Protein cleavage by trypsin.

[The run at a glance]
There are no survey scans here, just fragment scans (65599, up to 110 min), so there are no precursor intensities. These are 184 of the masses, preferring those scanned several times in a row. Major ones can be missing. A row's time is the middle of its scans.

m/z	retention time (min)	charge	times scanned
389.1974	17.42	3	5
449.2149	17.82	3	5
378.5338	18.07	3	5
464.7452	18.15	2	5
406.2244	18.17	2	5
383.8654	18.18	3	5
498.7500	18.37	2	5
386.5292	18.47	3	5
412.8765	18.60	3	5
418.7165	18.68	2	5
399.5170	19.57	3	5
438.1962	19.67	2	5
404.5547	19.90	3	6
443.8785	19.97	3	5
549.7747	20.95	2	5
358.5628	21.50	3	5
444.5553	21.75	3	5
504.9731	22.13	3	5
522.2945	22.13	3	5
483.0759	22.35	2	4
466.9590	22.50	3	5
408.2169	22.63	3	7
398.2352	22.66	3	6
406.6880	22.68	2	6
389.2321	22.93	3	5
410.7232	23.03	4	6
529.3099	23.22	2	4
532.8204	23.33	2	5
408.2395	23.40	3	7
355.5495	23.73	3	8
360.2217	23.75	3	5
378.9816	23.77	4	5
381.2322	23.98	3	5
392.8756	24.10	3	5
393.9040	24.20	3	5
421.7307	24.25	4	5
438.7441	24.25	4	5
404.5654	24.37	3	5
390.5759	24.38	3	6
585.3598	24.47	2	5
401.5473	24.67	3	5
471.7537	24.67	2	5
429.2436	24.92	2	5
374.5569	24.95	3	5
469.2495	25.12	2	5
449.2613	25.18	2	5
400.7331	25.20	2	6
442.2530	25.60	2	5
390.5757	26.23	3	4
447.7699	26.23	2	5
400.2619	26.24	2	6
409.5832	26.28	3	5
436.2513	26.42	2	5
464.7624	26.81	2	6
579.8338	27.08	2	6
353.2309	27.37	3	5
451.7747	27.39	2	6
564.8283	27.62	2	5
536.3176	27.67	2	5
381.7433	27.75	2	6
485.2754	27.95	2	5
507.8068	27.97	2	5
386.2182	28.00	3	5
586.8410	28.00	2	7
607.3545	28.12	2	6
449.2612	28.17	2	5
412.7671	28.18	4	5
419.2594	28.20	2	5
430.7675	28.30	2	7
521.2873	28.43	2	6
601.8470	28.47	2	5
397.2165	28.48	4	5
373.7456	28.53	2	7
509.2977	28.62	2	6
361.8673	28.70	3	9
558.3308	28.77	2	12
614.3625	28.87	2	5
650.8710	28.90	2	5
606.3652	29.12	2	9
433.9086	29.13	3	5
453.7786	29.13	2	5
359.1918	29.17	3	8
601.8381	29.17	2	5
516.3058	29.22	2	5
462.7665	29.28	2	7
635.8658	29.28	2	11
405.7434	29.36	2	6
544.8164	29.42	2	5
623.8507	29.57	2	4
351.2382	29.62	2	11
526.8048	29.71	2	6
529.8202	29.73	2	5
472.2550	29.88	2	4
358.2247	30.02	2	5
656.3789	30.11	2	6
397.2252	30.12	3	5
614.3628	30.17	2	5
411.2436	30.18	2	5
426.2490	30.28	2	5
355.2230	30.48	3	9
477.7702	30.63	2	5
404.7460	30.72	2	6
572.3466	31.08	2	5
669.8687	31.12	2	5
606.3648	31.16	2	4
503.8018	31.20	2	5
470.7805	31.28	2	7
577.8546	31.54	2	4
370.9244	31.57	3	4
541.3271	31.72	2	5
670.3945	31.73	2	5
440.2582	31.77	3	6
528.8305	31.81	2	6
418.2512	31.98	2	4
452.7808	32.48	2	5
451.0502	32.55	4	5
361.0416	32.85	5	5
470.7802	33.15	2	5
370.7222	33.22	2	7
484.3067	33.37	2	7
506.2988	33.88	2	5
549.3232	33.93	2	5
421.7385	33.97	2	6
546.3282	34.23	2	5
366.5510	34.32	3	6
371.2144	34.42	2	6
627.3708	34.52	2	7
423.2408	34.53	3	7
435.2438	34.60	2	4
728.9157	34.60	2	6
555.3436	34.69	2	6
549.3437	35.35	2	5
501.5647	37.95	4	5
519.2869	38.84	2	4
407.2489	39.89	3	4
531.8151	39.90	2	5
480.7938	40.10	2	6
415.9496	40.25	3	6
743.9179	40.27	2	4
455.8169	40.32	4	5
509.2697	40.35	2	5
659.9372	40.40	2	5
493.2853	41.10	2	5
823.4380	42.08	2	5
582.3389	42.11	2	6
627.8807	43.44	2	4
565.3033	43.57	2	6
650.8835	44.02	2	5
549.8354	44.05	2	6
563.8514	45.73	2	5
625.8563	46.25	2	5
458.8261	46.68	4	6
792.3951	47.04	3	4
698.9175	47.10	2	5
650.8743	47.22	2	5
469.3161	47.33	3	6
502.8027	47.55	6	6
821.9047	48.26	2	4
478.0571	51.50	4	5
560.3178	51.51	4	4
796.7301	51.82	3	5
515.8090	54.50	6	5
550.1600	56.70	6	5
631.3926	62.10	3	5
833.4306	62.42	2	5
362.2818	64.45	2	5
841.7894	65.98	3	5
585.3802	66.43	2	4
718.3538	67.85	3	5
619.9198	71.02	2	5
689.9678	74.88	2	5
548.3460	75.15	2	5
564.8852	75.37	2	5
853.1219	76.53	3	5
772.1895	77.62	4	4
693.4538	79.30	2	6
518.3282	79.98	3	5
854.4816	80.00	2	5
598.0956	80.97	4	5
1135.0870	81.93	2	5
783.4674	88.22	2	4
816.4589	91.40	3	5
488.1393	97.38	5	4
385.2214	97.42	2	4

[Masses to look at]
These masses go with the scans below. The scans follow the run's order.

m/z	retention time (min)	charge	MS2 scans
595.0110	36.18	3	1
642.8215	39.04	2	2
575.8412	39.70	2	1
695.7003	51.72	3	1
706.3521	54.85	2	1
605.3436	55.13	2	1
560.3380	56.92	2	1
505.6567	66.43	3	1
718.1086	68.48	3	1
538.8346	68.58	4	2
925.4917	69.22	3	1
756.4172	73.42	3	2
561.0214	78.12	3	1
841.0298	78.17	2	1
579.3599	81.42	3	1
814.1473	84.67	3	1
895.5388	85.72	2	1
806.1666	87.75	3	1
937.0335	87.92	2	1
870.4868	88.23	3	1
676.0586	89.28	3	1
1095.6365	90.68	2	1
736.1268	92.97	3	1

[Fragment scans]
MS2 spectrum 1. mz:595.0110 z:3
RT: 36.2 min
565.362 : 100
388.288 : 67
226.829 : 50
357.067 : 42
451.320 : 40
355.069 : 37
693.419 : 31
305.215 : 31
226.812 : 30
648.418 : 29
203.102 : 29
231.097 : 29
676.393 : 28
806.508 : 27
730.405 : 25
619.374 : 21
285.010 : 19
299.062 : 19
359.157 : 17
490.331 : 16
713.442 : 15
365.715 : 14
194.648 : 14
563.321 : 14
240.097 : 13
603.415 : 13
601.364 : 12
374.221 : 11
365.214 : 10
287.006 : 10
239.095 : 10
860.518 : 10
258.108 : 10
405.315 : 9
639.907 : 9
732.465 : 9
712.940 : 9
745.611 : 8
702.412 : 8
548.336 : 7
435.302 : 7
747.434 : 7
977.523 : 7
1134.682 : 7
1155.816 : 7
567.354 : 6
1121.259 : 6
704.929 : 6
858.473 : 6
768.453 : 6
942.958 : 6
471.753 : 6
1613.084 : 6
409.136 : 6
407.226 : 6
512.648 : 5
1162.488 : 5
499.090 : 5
Leading candidate: TEQEGK[+304.2071]LQNK[+304.2071] - 99%
Fragment ions:
  203.10 a2
  231.10 b2
  305.22 whole tag
  359.16 b3
  451.32 y1
  548.34 y2-NH3
  565.36 y2
  601.36 internal EGK[+304.2071]-H2O
  603.42 internal GK[+304.2071]L
  619.37 internal EGK[+304.2071]
  639.91 y6-NH3++
  648.42 y6++
  676.39 y3-NH3
  693.42 y3
  712.94 y7++
  713.44 y7++ isotope
  747.43 internal QEGK[+304.2071]
  768.45 y8-NH3++
  806.51 y4
  977.52 b6

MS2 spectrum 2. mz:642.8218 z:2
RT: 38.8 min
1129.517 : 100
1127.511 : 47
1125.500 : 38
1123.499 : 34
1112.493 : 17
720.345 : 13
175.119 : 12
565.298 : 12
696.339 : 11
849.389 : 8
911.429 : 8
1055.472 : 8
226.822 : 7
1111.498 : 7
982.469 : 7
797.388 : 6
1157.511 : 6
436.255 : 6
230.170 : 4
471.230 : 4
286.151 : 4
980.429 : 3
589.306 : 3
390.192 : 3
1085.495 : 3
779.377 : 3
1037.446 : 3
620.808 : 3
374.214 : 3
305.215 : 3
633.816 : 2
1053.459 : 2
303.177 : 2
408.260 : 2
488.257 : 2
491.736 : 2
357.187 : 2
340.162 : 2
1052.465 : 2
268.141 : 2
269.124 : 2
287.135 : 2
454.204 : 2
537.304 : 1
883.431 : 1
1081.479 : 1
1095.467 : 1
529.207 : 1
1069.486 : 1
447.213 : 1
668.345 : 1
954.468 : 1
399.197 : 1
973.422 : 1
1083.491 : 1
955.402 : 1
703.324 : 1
Leading candidate: [+304.2071]-MEMTNAQR - 99%
Fragment ions:
  175.12 y1
  269.12 internal TNA-H2O
  286.15 y2-NH3
  287.14 internal TNA
  303.18 y2
  305.22 whole tag
  357.19 y3-NH3
  374.21 y3
  408.26 a1
  436.26 b1
  471.23 y4-NH3
  488.26 y4
  537.30 a2
  565.30 b2
  589.31 y5
  633.82 prec-H2O++
  668.35 a3
  696.34 b3
  703.32 y6-NH3
  720.35 y6
  779.38 b4-H2O
  797.39 b4
  849.39 y7
  883.43 a5
  911.43 b5
  954.47 a6
  982.47 b6

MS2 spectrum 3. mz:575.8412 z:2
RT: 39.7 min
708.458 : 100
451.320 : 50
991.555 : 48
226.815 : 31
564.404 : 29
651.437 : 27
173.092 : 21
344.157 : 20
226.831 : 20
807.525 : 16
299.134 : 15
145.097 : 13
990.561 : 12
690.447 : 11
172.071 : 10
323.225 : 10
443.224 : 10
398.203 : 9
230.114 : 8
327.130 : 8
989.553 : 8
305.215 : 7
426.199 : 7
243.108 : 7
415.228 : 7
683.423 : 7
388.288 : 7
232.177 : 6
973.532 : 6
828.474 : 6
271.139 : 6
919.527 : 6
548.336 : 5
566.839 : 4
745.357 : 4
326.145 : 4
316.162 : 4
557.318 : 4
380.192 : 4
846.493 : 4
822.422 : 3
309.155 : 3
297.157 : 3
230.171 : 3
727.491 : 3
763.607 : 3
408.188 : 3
Leading candidate: TAGNVGSLK[+304.2071] - 99%
Fragment ions:
  145.10 a2
  172.07 internal GN
  173.09 b2
  230.11 b3
  243.11 internal AGN
  271.14 internal GNV
  305.22 whole tag
  316.16 a4
  326.15 b4-H2O
  327.13 b4-NH3
  344.16 b4
  415.23 a5
  426.20 b5-NH3
  443.22 b5
  451.32 y1
  564.40 y2
  566.84 prec-H2O++
  651.44 y3
  690.45 y4-H2O
  708.46 y4
  807.53 y5

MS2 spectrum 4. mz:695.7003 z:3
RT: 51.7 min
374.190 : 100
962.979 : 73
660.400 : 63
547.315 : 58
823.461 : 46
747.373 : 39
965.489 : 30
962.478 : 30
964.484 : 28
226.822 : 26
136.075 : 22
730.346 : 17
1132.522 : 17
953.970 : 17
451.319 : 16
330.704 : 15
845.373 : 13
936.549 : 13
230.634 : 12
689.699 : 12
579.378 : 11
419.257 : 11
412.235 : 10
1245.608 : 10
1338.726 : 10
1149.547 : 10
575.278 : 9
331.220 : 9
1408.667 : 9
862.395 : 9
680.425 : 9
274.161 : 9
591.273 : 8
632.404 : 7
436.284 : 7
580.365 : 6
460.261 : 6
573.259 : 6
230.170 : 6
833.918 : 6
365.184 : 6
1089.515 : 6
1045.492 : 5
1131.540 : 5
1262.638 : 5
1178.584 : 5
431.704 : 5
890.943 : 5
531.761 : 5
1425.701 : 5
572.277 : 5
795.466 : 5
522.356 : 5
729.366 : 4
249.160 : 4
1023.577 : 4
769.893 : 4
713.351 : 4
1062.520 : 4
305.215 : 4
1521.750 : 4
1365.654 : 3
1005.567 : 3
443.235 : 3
Leading candidate: [+304.2071]-NQIYISTVDGTEERR - 99%
Fragment ions:
  136.08 Y immonium
  230.63 y3++
  305.22 whole tag
  331.22 y2
  365.18 y6-H2O++
  374.19 y6++
  419.26 b1
  431.70 y7++
  443.24 y3-NH3
  460.26 y3
  531.76 y9++
  547.32 b2
  572.28 y4-NH3
  575.28 y10++
  632.40 a3
  660.40 b3
  689.70 prec-H2O+++
  713.35 y12++
  729.37 y6-H2O
  730.35 y6-NH3
  747.37 y6
  769.89 y13++
  795.47 a4
  823.46 b4
  833.92 y14++
  845.37 y7-NH3
  862.40 y7
  936.55 b5
  1005.57 b6-H2O
  1023.58 b6
  1045.49 y9-NH3
  1062.52 y9
  1131.54 y10-H2O
  1132.52 y10-NH3
  1149.55 y10
  1245.61 y11-NH3
  1262.64 y11
  1338.73 b9
  1408.67 y12-NH3
  1425.70 y12
  1521.75 y13-NH3

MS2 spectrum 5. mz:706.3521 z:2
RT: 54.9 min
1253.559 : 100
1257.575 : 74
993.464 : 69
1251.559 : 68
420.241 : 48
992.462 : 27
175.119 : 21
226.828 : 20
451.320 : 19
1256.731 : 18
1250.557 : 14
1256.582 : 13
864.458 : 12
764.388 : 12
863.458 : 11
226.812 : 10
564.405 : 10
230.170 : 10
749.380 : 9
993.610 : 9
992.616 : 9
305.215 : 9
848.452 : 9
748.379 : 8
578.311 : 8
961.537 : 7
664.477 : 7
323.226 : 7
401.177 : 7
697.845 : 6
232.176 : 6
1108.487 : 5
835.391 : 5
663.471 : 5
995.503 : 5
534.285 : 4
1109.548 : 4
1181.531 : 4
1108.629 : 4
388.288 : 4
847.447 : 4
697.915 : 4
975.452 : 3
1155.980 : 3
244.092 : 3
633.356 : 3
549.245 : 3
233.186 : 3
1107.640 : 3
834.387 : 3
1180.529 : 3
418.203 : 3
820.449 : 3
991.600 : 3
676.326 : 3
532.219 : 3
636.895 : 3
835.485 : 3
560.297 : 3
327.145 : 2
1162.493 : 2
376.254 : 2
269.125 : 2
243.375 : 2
Leading candidate: [+304.2071]-DGTWVMNER - 99%
Fragment ions:
  175.12 y1
  305.22 whole tag
  401.18 y3-NH3
  418.20 y3
  420.24 b1
  532.22 y4-NH3
  549.25 y4
  560.30 b3-H2O
  578.31 b3
  697.85 prec-NH3++
  764.39 b4
  834.39 y6
  863.46 b5
  864.46 b5 isotope
  992.46 y8

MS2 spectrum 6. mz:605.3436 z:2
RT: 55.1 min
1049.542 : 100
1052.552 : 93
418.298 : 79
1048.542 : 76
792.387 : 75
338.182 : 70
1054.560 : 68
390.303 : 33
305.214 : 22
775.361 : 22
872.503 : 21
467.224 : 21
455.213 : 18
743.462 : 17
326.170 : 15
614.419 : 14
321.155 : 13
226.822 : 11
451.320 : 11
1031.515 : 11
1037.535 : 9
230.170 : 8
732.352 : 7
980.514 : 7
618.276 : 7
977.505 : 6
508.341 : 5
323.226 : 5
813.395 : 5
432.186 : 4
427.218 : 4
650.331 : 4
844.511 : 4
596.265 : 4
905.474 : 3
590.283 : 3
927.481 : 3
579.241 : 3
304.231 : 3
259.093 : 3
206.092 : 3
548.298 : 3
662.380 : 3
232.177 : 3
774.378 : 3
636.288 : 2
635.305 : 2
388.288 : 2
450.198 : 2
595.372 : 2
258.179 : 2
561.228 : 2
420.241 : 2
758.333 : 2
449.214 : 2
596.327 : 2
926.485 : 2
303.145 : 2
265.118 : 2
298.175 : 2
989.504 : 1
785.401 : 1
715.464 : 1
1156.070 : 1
Leading candidate: [+304.2071]-IPVEEYR - 90%
Fragment ions:
  259.09 internal EE
  305.21 whole tag
  321.16 y2-NH3
  326.17 internal PVE
  338.18 y2
  390.30 a1
  418.30 b1
  449.21 y3-H2O
  450.20 y3-NH3
  455.21 internal PVEE
  467.22 y3
  579.24 y4-NH3
  596.27 y4
  614.42 b3
  618.28 internal PVEEY
  715.46 a4
  743.46 b4
  774.38 y6-H2O
  775.36 y6-NH3
  792.39 y6
  844.51 a5
  872.50 b5

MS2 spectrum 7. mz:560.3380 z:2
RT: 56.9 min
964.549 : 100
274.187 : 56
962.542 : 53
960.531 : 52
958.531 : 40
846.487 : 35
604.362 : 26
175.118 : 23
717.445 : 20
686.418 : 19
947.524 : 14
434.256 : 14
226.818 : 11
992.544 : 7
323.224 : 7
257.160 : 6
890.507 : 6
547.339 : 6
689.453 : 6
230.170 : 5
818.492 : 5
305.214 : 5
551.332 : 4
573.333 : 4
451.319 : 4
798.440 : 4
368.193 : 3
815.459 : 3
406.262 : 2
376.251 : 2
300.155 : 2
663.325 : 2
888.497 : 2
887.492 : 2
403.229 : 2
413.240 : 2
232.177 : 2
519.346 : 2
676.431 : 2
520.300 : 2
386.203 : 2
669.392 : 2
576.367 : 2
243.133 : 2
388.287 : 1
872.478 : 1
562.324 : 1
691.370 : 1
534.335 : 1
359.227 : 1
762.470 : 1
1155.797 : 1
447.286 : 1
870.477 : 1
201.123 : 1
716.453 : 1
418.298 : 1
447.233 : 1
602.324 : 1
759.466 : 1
Leading candidate: [+304.2071]-ELGIEVR - 99%
Fragment ions:
  175.12 y1
  257.16 y2-NH3
  274.19 y2
  300.16 internal GIE
  305.21 whole tag
  386.20 y3-NH3
  403.23 y3
  406.26 a1
  413.24 internal LGIE
  434.26 b1
  519.35 a2
  547.34 b2
  551.33 prec-H2O++
  573.33 y5
  576.37 a3
  604.36 b3
  669.39 y6-NH3
  686.42 y6
  689.45 a4
  717.45 b4
  818.49 a5
  846.49 b5

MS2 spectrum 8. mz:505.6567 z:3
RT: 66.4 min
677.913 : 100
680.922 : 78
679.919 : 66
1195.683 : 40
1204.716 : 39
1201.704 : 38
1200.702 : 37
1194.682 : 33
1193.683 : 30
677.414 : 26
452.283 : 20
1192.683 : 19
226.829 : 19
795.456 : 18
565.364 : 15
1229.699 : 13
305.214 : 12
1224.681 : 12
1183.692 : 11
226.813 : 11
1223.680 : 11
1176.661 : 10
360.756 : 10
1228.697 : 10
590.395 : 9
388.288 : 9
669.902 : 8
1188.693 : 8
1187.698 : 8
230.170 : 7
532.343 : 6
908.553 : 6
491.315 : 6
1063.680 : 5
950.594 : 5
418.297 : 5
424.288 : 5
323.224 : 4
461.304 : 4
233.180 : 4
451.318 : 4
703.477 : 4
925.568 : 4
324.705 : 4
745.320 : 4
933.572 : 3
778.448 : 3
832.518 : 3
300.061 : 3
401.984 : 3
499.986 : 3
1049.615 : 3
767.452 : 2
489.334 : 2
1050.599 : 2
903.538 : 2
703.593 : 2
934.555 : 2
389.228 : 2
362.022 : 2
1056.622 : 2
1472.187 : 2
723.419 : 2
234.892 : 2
Leading candidate: [+304.2071]-FLTEIK[+304.2071]R - 90%
Fragment ions:
  305.21 whole tag
  360.76 y3++
  424.29 a1
  452.28 b1
  499.99 prec-NH3+++
  532.34 y6++
  565.36 b2
  590.40 y2-NH3
  703.48 y3-NH3
  795.46 b4
  832.52 y4-NH3
  933.57 y5-NH3
  950.59 y5
  1063.68 y6

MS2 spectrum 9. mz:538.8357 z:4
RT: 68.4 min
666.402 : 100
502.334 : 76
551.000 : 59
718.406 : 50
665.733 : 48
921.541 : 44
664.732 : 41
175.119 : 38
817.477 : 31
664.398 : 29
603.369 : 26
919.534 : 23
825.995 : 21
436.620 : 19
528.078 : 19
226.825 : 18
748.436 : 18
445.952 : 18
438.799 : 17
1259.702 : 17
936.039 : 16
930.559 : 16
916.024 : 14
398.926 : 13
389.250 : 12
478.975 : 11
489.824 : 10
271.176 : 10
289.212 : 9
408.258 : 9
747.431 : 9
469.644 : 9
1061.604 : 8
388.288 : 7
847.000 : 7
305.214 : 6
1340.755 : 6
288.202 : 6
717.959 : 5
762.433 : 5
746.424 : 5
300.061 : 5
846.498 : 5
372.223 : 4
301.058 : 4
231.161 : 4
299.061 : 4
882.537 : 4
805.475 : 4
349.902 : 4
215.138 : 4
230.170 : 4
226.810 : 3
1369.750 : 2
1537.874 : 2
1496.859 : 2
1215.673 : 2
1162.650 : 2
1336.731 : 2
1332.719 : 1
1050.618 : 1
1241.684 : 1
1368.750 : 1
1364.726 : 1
Leading candidate: [+304.2071]-RK[+304.2071]PTMLVTDLTLR - 99%
Fragment ions:
  175.12 y1
  215.14 internal LT
  231.16 b1++
  271.18 y2-NH3
  288.20 y2
  305.21 whole tag
  372.22 y3-NH3
  389.25 y3
  408.26 b5+++
  438.80 b2-NH3++
  445.95 b6+++
  478.98 b7+++
  502.33 y4
  551.00 b9+++
  603.37 b5-NH3++
  717.96 b7++
  718.41 y6
  817.48 y7
  826.00 b9++
  846.50 y12++
  847.00 y12++ isotope
  882.54 b10++
  930.56 y8
  1061.60 y9
  1162.65 y10
  1241.68 y11-H2O
  1259.70 y11

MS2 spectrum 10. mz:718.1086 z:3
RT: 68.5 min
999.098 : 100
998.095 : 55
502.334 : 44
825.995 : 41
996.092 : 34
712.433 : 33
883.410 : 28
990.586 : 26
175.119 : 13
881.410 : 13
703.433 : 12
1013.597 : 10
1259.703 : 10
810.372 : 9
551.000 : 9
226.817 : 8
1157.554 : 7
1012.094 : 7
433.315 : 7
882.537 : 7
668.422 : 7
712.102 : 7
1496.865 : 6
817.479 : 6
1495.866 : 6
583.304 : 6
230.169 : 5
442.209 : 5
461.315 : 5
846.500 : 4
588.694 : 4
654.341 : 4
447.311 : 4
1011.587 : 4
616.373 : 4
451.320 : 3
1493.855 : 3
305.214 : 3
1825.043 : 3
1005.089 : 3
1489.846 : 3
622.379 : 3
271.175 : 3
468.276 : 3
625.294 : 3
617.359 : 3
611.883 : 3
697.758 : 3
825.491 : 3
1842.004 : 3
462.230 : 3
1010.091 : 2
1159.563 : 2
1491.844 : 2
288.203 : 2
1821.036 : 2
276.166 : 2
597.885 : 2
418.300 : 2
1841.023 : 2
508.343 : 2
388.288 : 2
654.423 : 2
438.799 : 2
The same neutral mass as scan 9, in a different charge state and at about the same time. The peaks in common include scan 9's b9++, b10++, y1, y2, y4, y7, y11 and y12++.
Leading candidate: [+304.2071]-RK[+304.2071]PTMLVTDLTLR - 99%
Fragment ions:
  175.12 y1
  271.18 y2-NH3
  288.20 y2
  305.21 whole tag
  438.80 b2-NH3++
  447.31 b2++
  461.32 b1
  502.33 y4
  611.88 b5++
  617.36 y5
  668.42 b6++
  712.10 prec-H2O+++
  712.43 prec-NH3+++
  817.48 y7
  826.00 b9++
  846.50 y12++
  882.54 b10++
  1259.70 y11

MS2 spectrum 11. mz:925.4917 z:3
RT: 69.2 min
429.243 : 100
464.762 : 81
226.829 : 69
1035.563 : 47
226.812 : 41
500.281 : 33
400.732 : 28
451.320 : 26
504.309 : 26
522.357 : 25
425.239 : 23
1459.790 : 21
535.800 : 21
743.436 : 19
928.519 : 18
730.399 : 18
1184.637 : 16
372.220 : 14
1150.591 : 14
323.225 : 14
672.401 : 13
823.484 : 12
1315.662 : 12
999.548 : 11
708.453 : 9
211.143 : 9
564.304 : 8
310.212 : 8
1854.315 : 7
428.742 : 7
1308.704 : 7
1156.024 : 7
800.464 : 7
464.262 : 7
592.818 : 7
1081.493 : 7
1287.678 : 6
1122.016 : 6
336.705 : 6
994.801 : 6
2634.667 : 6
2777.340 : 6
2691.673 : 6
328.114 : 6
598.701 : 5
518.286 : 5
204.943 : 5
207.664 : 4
Leading candidate: [+304.2071]-GAAPAAGGAAAGGMPLVDPN[+0.9840]DSVAK[+304.2071] - 98%
Fragment ions:
  310.21 internal PLV
  328.11 internal DPN[+0.9840]
  425.24 internal PLVD
  451.32 y1
  504.31 b3
  518.29 y7++
  522.36 y2
  672.40 b5
  708.45 y4
  730.40 y11++
  743.44 b6
  800.46 b7
  823.48 y5
  928.52 b9
  999.55 b10
  1035.56 y7
  1150.59 y8
  1184.64 b13
  1287.68 a14
  1315.66 b14
  1459.79 y11

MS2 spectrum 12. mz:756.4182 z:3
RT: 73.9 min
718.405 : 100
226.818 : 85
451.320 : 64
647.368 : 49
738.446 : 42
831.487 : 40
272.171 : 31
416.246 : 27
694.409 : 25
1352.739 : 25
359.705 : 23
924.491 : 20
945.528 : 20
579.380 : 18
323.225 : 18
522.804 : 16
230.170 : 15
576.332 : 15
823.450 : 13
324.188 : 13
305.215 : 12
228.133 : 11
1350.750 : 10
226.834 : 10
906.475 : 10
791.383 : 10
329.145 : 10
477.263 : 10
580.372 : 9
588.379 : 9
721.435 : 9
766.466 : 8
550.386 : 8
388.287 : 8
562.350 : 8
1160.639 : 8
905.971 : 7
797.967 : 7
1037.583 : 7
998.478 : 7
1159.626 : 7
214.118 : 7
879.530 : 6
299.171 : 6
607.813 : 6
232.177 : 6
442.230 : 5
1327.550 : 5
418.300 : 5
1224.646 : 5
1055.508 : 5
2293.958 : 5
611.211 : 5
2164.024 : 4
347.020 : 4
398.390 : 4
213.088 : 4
Leading candidate: [+304.2071]-GDVAALNVDALTEDQK[+304.2071] - 99%
Fragment ions:
  214.12 internal NV
  228.13 internal LN
  299.17 internal ALN
  305.22 whole tag
  329.15 internal NVD
  442.23 internal LNVD
  451.32 y1
  477.26 b2
  562.35 y2-NH3
  576.33 b3
  579.38 y2
  647.37 b4
  694.41 y3
  718.41 b5
  823.45 y4
  831.49 b6
  906.48 y5-H2O
  924.49 y5
  945.53 b7
  1037.58 y6
  1159.63 b9
  1160.64 b9 isotope

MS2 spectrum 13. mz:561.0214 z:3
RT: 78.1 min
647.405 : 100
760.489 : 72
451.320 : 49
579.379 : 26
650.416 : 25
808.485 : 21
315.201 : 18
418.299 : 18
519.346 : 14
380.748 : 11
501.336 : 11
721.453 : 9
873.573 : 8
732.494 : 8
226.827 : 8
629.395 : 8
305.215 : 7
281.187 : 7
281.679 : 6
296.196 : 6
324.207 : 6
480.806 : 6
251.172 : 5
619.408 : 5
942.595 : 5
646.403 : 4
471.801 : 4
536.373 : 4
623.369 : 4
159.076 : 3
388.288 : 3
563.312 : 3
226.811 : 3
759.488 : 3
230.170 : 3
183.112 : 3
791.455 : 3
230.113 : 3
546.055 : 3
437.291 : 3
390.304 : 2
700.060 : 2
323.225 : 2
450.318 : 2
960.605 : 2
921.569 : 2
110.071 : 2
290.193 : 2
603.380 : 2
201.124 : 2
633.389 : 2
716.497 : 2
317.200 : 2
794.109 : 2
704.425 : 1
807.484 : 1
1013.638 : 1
Leading candidate: [+304.2071]-LTQLISAAQK[+304.2071] - 99%
Fragment ions:
  159.08 internal SA
  183.11 internal IS-H2O
  201.12 internal IS
  230.11 internal TQ
  281.68 y2-NH3++
  290.19 y2++
  305.22 whole tag
  317.20 y3-NH3++
  390.30 a1
  418.30 b1
  451.32 y1
  501.34 b2-H2O
  519.35 b2
  579.38 y2
  619.41 a3
  629.40 b3-H2O
  633.39 y3-NH3
  647.41 b3
  650.42 y3
  704.43 y4-NH3
  721.45 y4
  732.49 a4
  760.49 b4
  791.46 y5-NH3
  808.49 y5
  873.57 b5
  921.57 y6
  942.60 b6-H2O
  960.61 b6
  1013.64 b7-H2O

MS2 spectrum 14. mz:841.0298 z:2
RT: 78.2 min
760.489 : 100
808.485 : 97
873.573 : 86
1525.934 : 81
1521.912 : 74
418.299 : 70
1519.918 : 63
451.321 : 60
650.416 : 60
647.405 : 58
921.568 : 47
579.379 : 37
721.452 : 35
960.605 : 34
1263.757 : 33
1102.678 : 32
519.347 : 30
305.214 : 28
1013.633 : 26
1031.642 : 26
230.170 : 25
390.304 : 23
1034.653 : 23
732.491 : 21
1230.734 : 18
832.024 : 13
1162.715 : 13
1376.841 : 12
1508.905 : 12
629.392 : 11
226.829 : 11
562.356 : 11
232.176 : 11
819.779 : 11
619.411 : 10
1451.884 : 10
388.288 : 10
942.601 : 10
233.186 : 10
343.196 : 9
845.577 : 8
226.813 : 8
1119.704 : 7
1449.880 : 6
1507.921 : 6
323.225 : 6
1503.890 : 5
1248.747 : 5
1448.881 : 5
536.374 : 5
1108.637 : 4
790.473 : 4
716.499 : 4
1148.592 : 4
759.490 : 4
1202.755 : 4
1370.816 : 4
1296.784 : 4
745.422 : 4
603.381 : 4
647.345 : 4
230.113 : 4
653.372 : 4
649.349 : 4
Same neutral mass as scan 13, in a different charge state and at about the same time. The peaks in common include that scan's b5, b6, y1, y2, y3, y4, y5 and y6.
Leading candidate: [+304.2071]-LTQLISAAQK[+304.2071] - 99%
Fragment ions:
  230.11 internal TQ
  305.21 whole tag
  343.20 internal TQL
  390.30 a1
  418.30 b1
  451.32 y1
  519.35 b2
  562.36 y2-NH3
  579.38 y2
  619.41 a3
  629.39 b3-H2O
  647.41 b3
  650.42 y3
  721.45 y4
  732.49 a4
  760.49 b4
  790.47 y5-H2O
  808.49 y5
  832.02 prec-H2O++
  845.58 a5
  873.57 b5
  921.57 y6
  942.60 b6-H2O
  960.61 b6
  1013.63 b7-H2O
  1031.64 b7
  1034.65 y7
  1102.68 b8
  1162.72 y8
  1230.73 b9
  1263.76 y9

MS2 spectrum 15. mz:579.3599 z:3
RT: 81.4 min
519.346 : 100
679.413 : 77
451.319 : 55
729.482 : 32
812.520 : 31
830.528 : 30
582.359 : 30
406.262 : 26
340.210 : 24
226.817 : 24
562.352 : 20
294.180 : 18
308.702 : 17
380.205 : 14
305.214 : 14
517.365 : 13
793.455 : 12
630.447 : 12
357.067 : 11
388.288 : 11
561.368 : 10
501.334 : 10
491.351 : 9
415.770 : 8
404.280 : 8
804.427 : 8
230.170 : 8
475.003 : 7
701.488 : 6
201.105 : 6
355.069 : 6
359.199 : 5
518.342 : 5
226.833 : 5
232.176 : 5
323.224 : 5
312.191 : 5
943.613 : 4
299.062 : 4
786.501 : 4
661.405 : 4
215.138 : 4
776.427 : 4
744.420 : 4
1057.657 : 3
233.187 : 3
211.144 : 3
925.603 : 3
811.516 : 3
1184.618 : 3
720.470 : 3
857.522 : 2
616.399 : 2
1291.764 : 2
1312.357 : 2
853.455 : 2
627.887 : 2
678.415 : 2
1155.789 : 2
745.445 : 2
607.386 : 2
Leading candidate: [+304.2071]-TIPLTLNPMK[+304.2071] - 99%
Fragment ions:
  211.14 internal IP
  215.14 internal LT
  294.18 internal PLT-H2O
  305.21 whole tag
  312.19 internal PLT
  340.21 y3++
  406.26 b1
  451.32 y1
  491.35 a2
  501.33 b2-H2O
  519.35 b2
  582.36 y2
  616.40 b3
  661.41 y3-H2O
  679.41 y3
  701.49 a4
  729.48 b4
  776.43 y4-NH3
  793.46 y4
  812.52 b5-H2O
  830.53 b5
  925.60 b6-H2O
  943.61 b6
  1057.66 b7

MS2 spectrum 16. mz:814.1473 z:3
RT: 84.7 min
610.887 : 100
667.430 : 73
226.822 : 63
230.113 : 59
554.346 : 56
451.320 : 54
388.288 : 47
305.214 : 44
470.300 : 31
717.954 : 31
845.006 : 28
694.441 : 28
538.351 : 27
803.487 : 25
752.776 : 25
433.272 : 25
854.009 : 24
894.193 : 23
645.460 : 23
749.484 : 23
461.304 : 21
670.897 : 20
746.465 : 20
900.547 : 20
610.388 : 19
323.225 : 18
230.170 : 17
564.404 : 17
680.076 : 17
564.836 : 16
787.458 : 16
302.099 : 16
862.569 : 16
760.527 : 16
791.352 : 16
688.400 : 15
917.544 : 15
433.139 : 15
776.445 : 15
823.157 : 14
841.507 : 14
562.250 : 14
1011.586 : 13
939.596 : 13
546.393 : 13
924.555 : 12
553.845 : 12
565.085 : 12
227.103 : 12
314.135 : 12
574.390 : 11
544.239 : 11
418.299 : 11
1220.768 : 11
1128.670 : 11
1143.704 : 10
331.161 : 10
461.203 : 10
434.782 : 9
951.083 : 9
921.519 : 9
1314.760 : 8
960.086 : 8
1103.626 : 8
Leading candidate: [+304.2071]-QPSAVLWNLHQLGGALK[+304.2071] - 85%
Fragment ions:
  305.21 whole tag
  433.27 b1
  451.32 y1
  546.39 y2-H2O
  564.40 y2
  688.40 b4
  749.48 y5
  787.46 b5
  862.57 y6
  900.55 b6

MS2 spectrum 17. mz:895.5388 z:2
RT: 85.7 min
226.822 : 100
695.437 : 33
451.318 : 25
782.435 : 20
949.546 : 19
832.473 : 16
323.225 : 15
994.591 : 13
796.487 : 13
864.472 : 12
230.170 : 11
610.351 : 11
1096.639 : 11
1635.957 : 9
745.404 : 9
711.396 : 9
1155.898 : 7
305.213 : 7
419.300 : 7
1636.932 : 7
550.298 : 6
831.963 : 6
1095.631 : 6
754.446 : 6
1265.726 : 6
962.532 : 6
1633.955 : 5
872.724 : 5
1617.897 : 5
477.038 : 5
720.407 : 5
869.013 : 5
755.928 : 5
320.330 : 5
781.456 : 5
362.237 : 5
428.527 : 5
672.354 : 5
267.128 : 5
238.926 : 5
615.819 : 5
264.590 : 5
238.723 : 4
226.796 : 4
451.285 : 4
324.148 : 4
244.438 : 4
Leading candidate: [+304.2071]-GTFTALVTPFK[+304.2071] - 99%
Fragment ions:
  305.21 whole tag
  362.24 b1
  451.32 y1
  610.35 b3
  695.44 y3
  711.40 b4
  782.44 b5
  796.49 y4
  994.59 b7
  1095.63 b8

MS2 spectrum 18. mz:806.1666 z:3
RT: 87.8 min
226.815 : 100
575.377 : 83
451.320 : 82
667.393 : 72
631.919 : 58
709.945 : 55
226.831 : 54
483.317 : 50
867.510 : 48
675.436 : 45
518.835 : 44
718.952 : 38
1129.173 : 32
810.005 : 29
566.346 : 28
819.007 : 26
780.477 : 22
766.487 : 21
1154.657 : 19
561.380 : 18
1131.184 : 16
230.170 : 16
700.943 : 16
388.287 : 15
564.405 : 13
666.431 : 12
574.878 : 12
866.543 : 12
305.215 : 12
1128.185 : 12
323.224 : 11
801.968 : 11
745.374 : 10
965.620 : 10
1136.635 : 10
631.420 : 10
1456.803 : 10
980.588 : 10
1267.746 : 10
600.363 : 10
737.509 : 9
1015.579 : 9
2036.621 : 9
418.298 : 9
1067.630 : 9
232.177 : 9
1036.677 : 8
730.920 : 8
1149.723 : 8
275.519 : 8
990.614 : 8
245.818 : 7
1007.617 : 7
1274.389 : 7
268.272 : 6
Leading candidate: [+304.2071]-K[+304.2071]IDAIISSLSITDK[+304.2071] - 99%
Fragment ions:
  305.22 whole tag
  451.32 y1
  483.32 b3++
  518.84 b4++
  566.35 y2
  575.38 b5++
  631.92 b6++
  666.43 b7-H2O++
  667.39 y3
  675.44 b7++
  709.95 b8-H2O++
  718.95 b8++
  737.51 b1
  766.49 b9-H2O++
  780.48 y4
  810.01 b10-H2O++
  819.01 b10++
  866.54 b11-H2O++
  867.51 y5
  965.62 b3
  980.59 y6
  1067.63 y7
  1136.64 y8-H2O
  1154.66 y8
  1267.75 y9

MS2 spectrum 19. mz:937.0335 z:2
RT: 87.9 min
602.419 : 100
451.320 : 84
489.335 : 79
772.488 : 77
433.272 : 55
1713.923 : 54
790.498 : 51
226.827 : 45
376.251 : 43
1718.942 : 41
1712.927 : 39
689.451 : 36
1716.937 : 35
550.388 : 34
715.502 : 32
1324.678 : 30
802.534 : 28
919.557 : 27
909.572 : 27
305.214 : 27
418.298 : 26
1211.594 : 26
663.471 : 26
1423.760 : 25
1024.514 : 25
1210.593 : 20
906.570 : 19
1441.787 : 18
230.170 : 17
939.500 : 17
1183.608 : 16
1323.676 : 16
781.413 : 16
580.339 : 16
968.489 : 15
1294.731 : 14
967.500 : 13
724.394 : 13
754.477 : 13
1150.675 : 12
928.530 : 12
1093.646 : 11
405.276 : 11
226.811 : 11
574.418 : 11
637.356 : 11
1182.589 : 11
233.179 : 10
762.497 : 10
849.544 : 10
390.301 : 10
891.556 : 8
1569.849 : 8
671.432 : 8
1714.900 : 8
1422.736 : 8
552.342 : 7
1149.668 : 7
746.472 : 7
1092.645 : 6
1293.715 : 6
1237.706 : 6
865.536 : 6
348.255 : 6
Leading candidate: [+304.2071]-QFGSGWGWLVK[+304.2071] - 99%
Fragment ions:
  305.21 whole tag
  405.28 a1
  433.27 b1
  451.32 y1
  550.39 y2
  552.34 a2
  580.34 b2
  637.36 b3
  663.47 y3
  724.39 b4
  781.41 b5
  849.54 y4
  906.57 y5
  928.53 prec-NH3++
  939.50 a6
  967.50 b6
  1024.51 b7
  1092.65 y6
  1149.67 y7
  1210.59 b8
  1211.59 b8 isotope
  1293.72 y9
  1323.68 b9
  1422.74 b10
  1423.76 y10-NH3

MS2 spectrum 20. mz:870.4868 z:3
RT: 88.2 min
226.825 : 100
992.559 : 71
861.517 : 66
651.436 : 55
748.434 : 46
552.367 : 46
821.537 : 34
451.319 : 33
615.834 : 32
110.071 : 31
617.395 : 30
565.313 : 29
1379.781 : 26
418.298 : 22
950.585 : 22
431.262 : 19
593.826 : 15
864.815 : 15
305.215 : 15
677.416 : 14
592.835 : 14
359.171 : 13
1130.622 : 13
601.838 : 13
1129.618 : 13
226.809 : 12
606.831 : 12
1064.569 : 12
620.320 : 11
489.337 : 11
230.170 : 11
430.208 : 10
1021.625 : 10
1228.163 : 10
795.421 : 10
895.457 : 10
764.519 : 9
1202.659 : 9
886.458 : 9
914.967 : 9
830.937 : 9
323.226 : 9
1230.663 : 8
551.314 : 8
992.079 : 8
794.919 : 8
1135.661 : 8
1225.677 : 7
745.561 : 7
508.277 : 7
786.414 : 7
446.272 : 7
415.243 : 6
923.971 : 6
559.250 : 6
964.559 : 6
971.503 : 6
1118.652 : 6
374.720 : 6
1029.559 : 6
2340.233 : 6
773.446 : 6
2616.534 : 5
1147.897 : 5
Leading candidate: [+304.2071]-LAQMLMHTPFNAEGIVTK[+304.2071] - 99%
Fragment ions:
  110.07 H immonium
  305.22 whole tag
  359.17 internal PFN
  418.30 b1
  430.21 internal PFNA
  451.32 y1
  489.34 b2
  552.37 y2
  559.25 internal PFNAE
  565.31 b7++
  606.83 b8-H2O++
  615.83 b8++
  617.40 b3
  651.44 y3
  748.43 b4
  764.52 y4
  786.41 b11-NH3++
  794.92 b11++
  795.42 b11++ isotope
  821.54 y5
  861.52 b5
  864.82 prec-NH3+++
  950.59 y6
  964.56 a6
  971.50 b15-NH3++
  992.56 b6
  1021.63 y7
  1129.62 b7
  1130.62 b7 isotope
  1135.66 y8
  1230.66 b8
  1379.78 y10

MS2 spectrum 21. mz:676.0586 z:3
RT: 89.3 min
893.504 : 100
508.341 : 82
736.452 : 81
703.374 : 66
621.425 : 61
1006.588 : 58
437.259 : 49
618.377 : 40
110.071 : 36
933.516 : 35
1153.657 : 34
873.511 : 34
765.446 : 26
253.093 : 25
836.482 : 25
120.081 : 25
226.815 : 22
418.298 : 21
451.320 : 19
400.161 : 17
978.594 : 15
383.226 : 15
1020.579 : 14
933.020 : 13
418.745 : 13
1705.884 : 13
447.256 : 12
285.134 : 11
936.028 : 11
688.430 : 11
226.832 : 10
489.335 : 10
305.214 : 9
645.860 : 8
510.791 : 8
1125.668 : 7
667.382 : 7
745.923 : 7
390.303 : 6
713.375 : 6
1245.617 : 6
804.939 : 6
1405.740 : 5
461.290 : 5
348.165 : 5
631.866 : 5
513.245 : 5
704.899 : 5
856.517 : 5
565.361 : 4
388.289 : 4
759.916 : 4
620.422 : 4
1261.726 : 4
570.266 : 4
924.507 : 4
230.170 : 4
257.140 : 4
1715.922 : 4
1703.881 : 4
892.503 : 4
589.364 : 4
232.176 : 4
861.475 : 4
Leading candidate: [+304.2071]-LAEFAGLFHDIGK[+304.2071] - 99%
Fragment ions:
  110.07 H immonium
  120.08 F immonium
  253.09 internal HD
  257.14 internal FH-CO
  285.13 internal FH
  305.21 whole tag
  390.30 a1
  400.16 internal FHD
  418.30 b1
  437.26 y5++
  451.32 y1
  489.34 b2
  508.34 y2
  510.79 y6++
  513.25 internal LFHD
  618.38 b3
  621.43 y3
  645.86 b9++
  703.37 b10++
  704.90 y10++
  736.45 y4
  759.92 b11++
  765.45 b4
  804.94 y12++
  836.48 b5
  873.51 y5
  893.50 b6
  978.59 a7
  1006.59 b7
  1020.58 y6
  1125.67 a8
  1153.66 b8
  1261.73 y9
  1405.74 b10

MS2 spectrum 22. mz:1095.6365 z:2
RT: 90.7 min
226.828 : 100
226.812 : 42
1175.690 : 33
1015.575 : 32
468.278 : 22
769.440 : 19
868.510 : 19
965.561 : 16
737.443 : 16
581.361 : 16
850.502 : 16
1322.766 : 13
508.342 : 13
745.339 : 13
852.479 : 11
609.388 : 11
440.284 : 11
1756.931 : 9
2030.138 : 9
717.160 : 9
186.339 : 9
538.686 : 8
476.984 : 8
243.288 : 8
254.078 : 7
Leading candidate: [+304.2071]-YLSTVFPILDQTGK[+304.2071] - 99%
Fragment ions:
  440.28 a1
  468.28 b1
  508.34 y2
  581.36 b2
  609.39 y3
  737.44 y4
  769.44 b4
  850.50 b5-H2O
  852.48 y5
  868.51 b5
  965.56 y6
  1015.58 b6
  1175.69 y8
  1322.77 y9

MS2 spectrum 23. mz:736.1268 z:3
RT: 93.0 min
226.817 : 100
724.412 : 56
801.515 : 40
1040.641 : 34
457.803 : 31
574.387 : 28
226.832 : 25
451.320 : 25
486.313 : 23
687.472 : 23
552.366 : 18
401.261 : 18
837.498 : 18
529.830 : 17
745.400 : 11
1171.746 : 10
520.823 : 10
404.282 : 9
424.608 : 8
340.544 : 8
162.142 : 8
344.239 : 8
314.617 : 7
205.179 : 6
Leading candidate: [+304.2071]-VGIINLGSLVVLGDTK[+304.2071] - 99%
Fragment ions:
  404.28 b1
  451.32 y1
  552.37 y2
  574.39 b3
  687.47 b4
  724.41 y4
  801.52 b5
  837.50 y5
  1040.64 b8-H2O
  1171.75 b9

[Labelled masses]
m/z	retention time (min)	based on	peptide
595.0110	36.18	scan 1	TEQEGK[+304.2071]LQNK[+304.2071]
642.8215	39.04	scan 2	[+304.2071]-MEMTNAQR
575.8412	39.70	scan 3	TAGNVGSLK[+304.2071]
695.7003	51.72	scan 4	[+304.2071]-NQIYISTVDGTEERR
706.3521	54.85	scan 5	[+304.2071]-DGTWVMNER
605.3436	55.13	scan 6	[+304.2071]-IPVEEYR
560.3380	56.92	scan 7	[+304.2071]-ELGIEVR
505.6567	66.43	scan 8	[+304.2071]-FLTEIK[+304.2071]R
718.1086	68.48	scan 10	[+304.2071]-RK[+304.2071]PTMLVTDLTLR
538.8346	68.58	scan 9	[+304.2071]-RK[+304.2071]PTMLVTDLTLR
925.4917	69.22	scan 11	[+304.2071]-GAAPAAGGAAAGGMPLVDPN[+0.9840]DSVAK[+304.2071]
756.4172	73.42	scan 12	[+304.2071]-GDVAALNVDALTEDQK[+304.2071]
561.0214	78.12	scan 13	[+304.2071]-LTQLISAAQK[+304.2071]
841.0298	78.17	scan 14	[+304.2071]-LTQLISAAQK[+304.2071]
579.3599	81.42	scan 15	[+304.2071]-TIPLTLNPMK[+304.2071]
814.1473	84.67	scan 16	[+304.2071]-QPSAVLWNLHQLGGALK[+304.2071]
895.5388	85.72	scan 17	[+304.2071]-GTFTALVTPFK[+304.2071]
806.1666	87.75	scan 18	[+304.2071]-K[+304.2071]IDAIISSLSITDK[+304.2071]
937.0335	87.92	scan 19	[+304.2071]-QFGSGWGWLVK[+304.2071]
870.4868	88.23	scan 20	[+304.2071]-LAQMLMHTPFNAEGIVTK[+304.2071]
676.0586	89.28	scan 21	[+304.2071]-LAEFAGLFHDIGK[+304.2071]
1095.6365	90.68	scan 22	[+304.2071]-YLSTVFPILDQTGK[+304.2071]
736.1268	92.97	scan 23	[+304.2071]-VGIINLGSLVVLGDTK[+304.2071]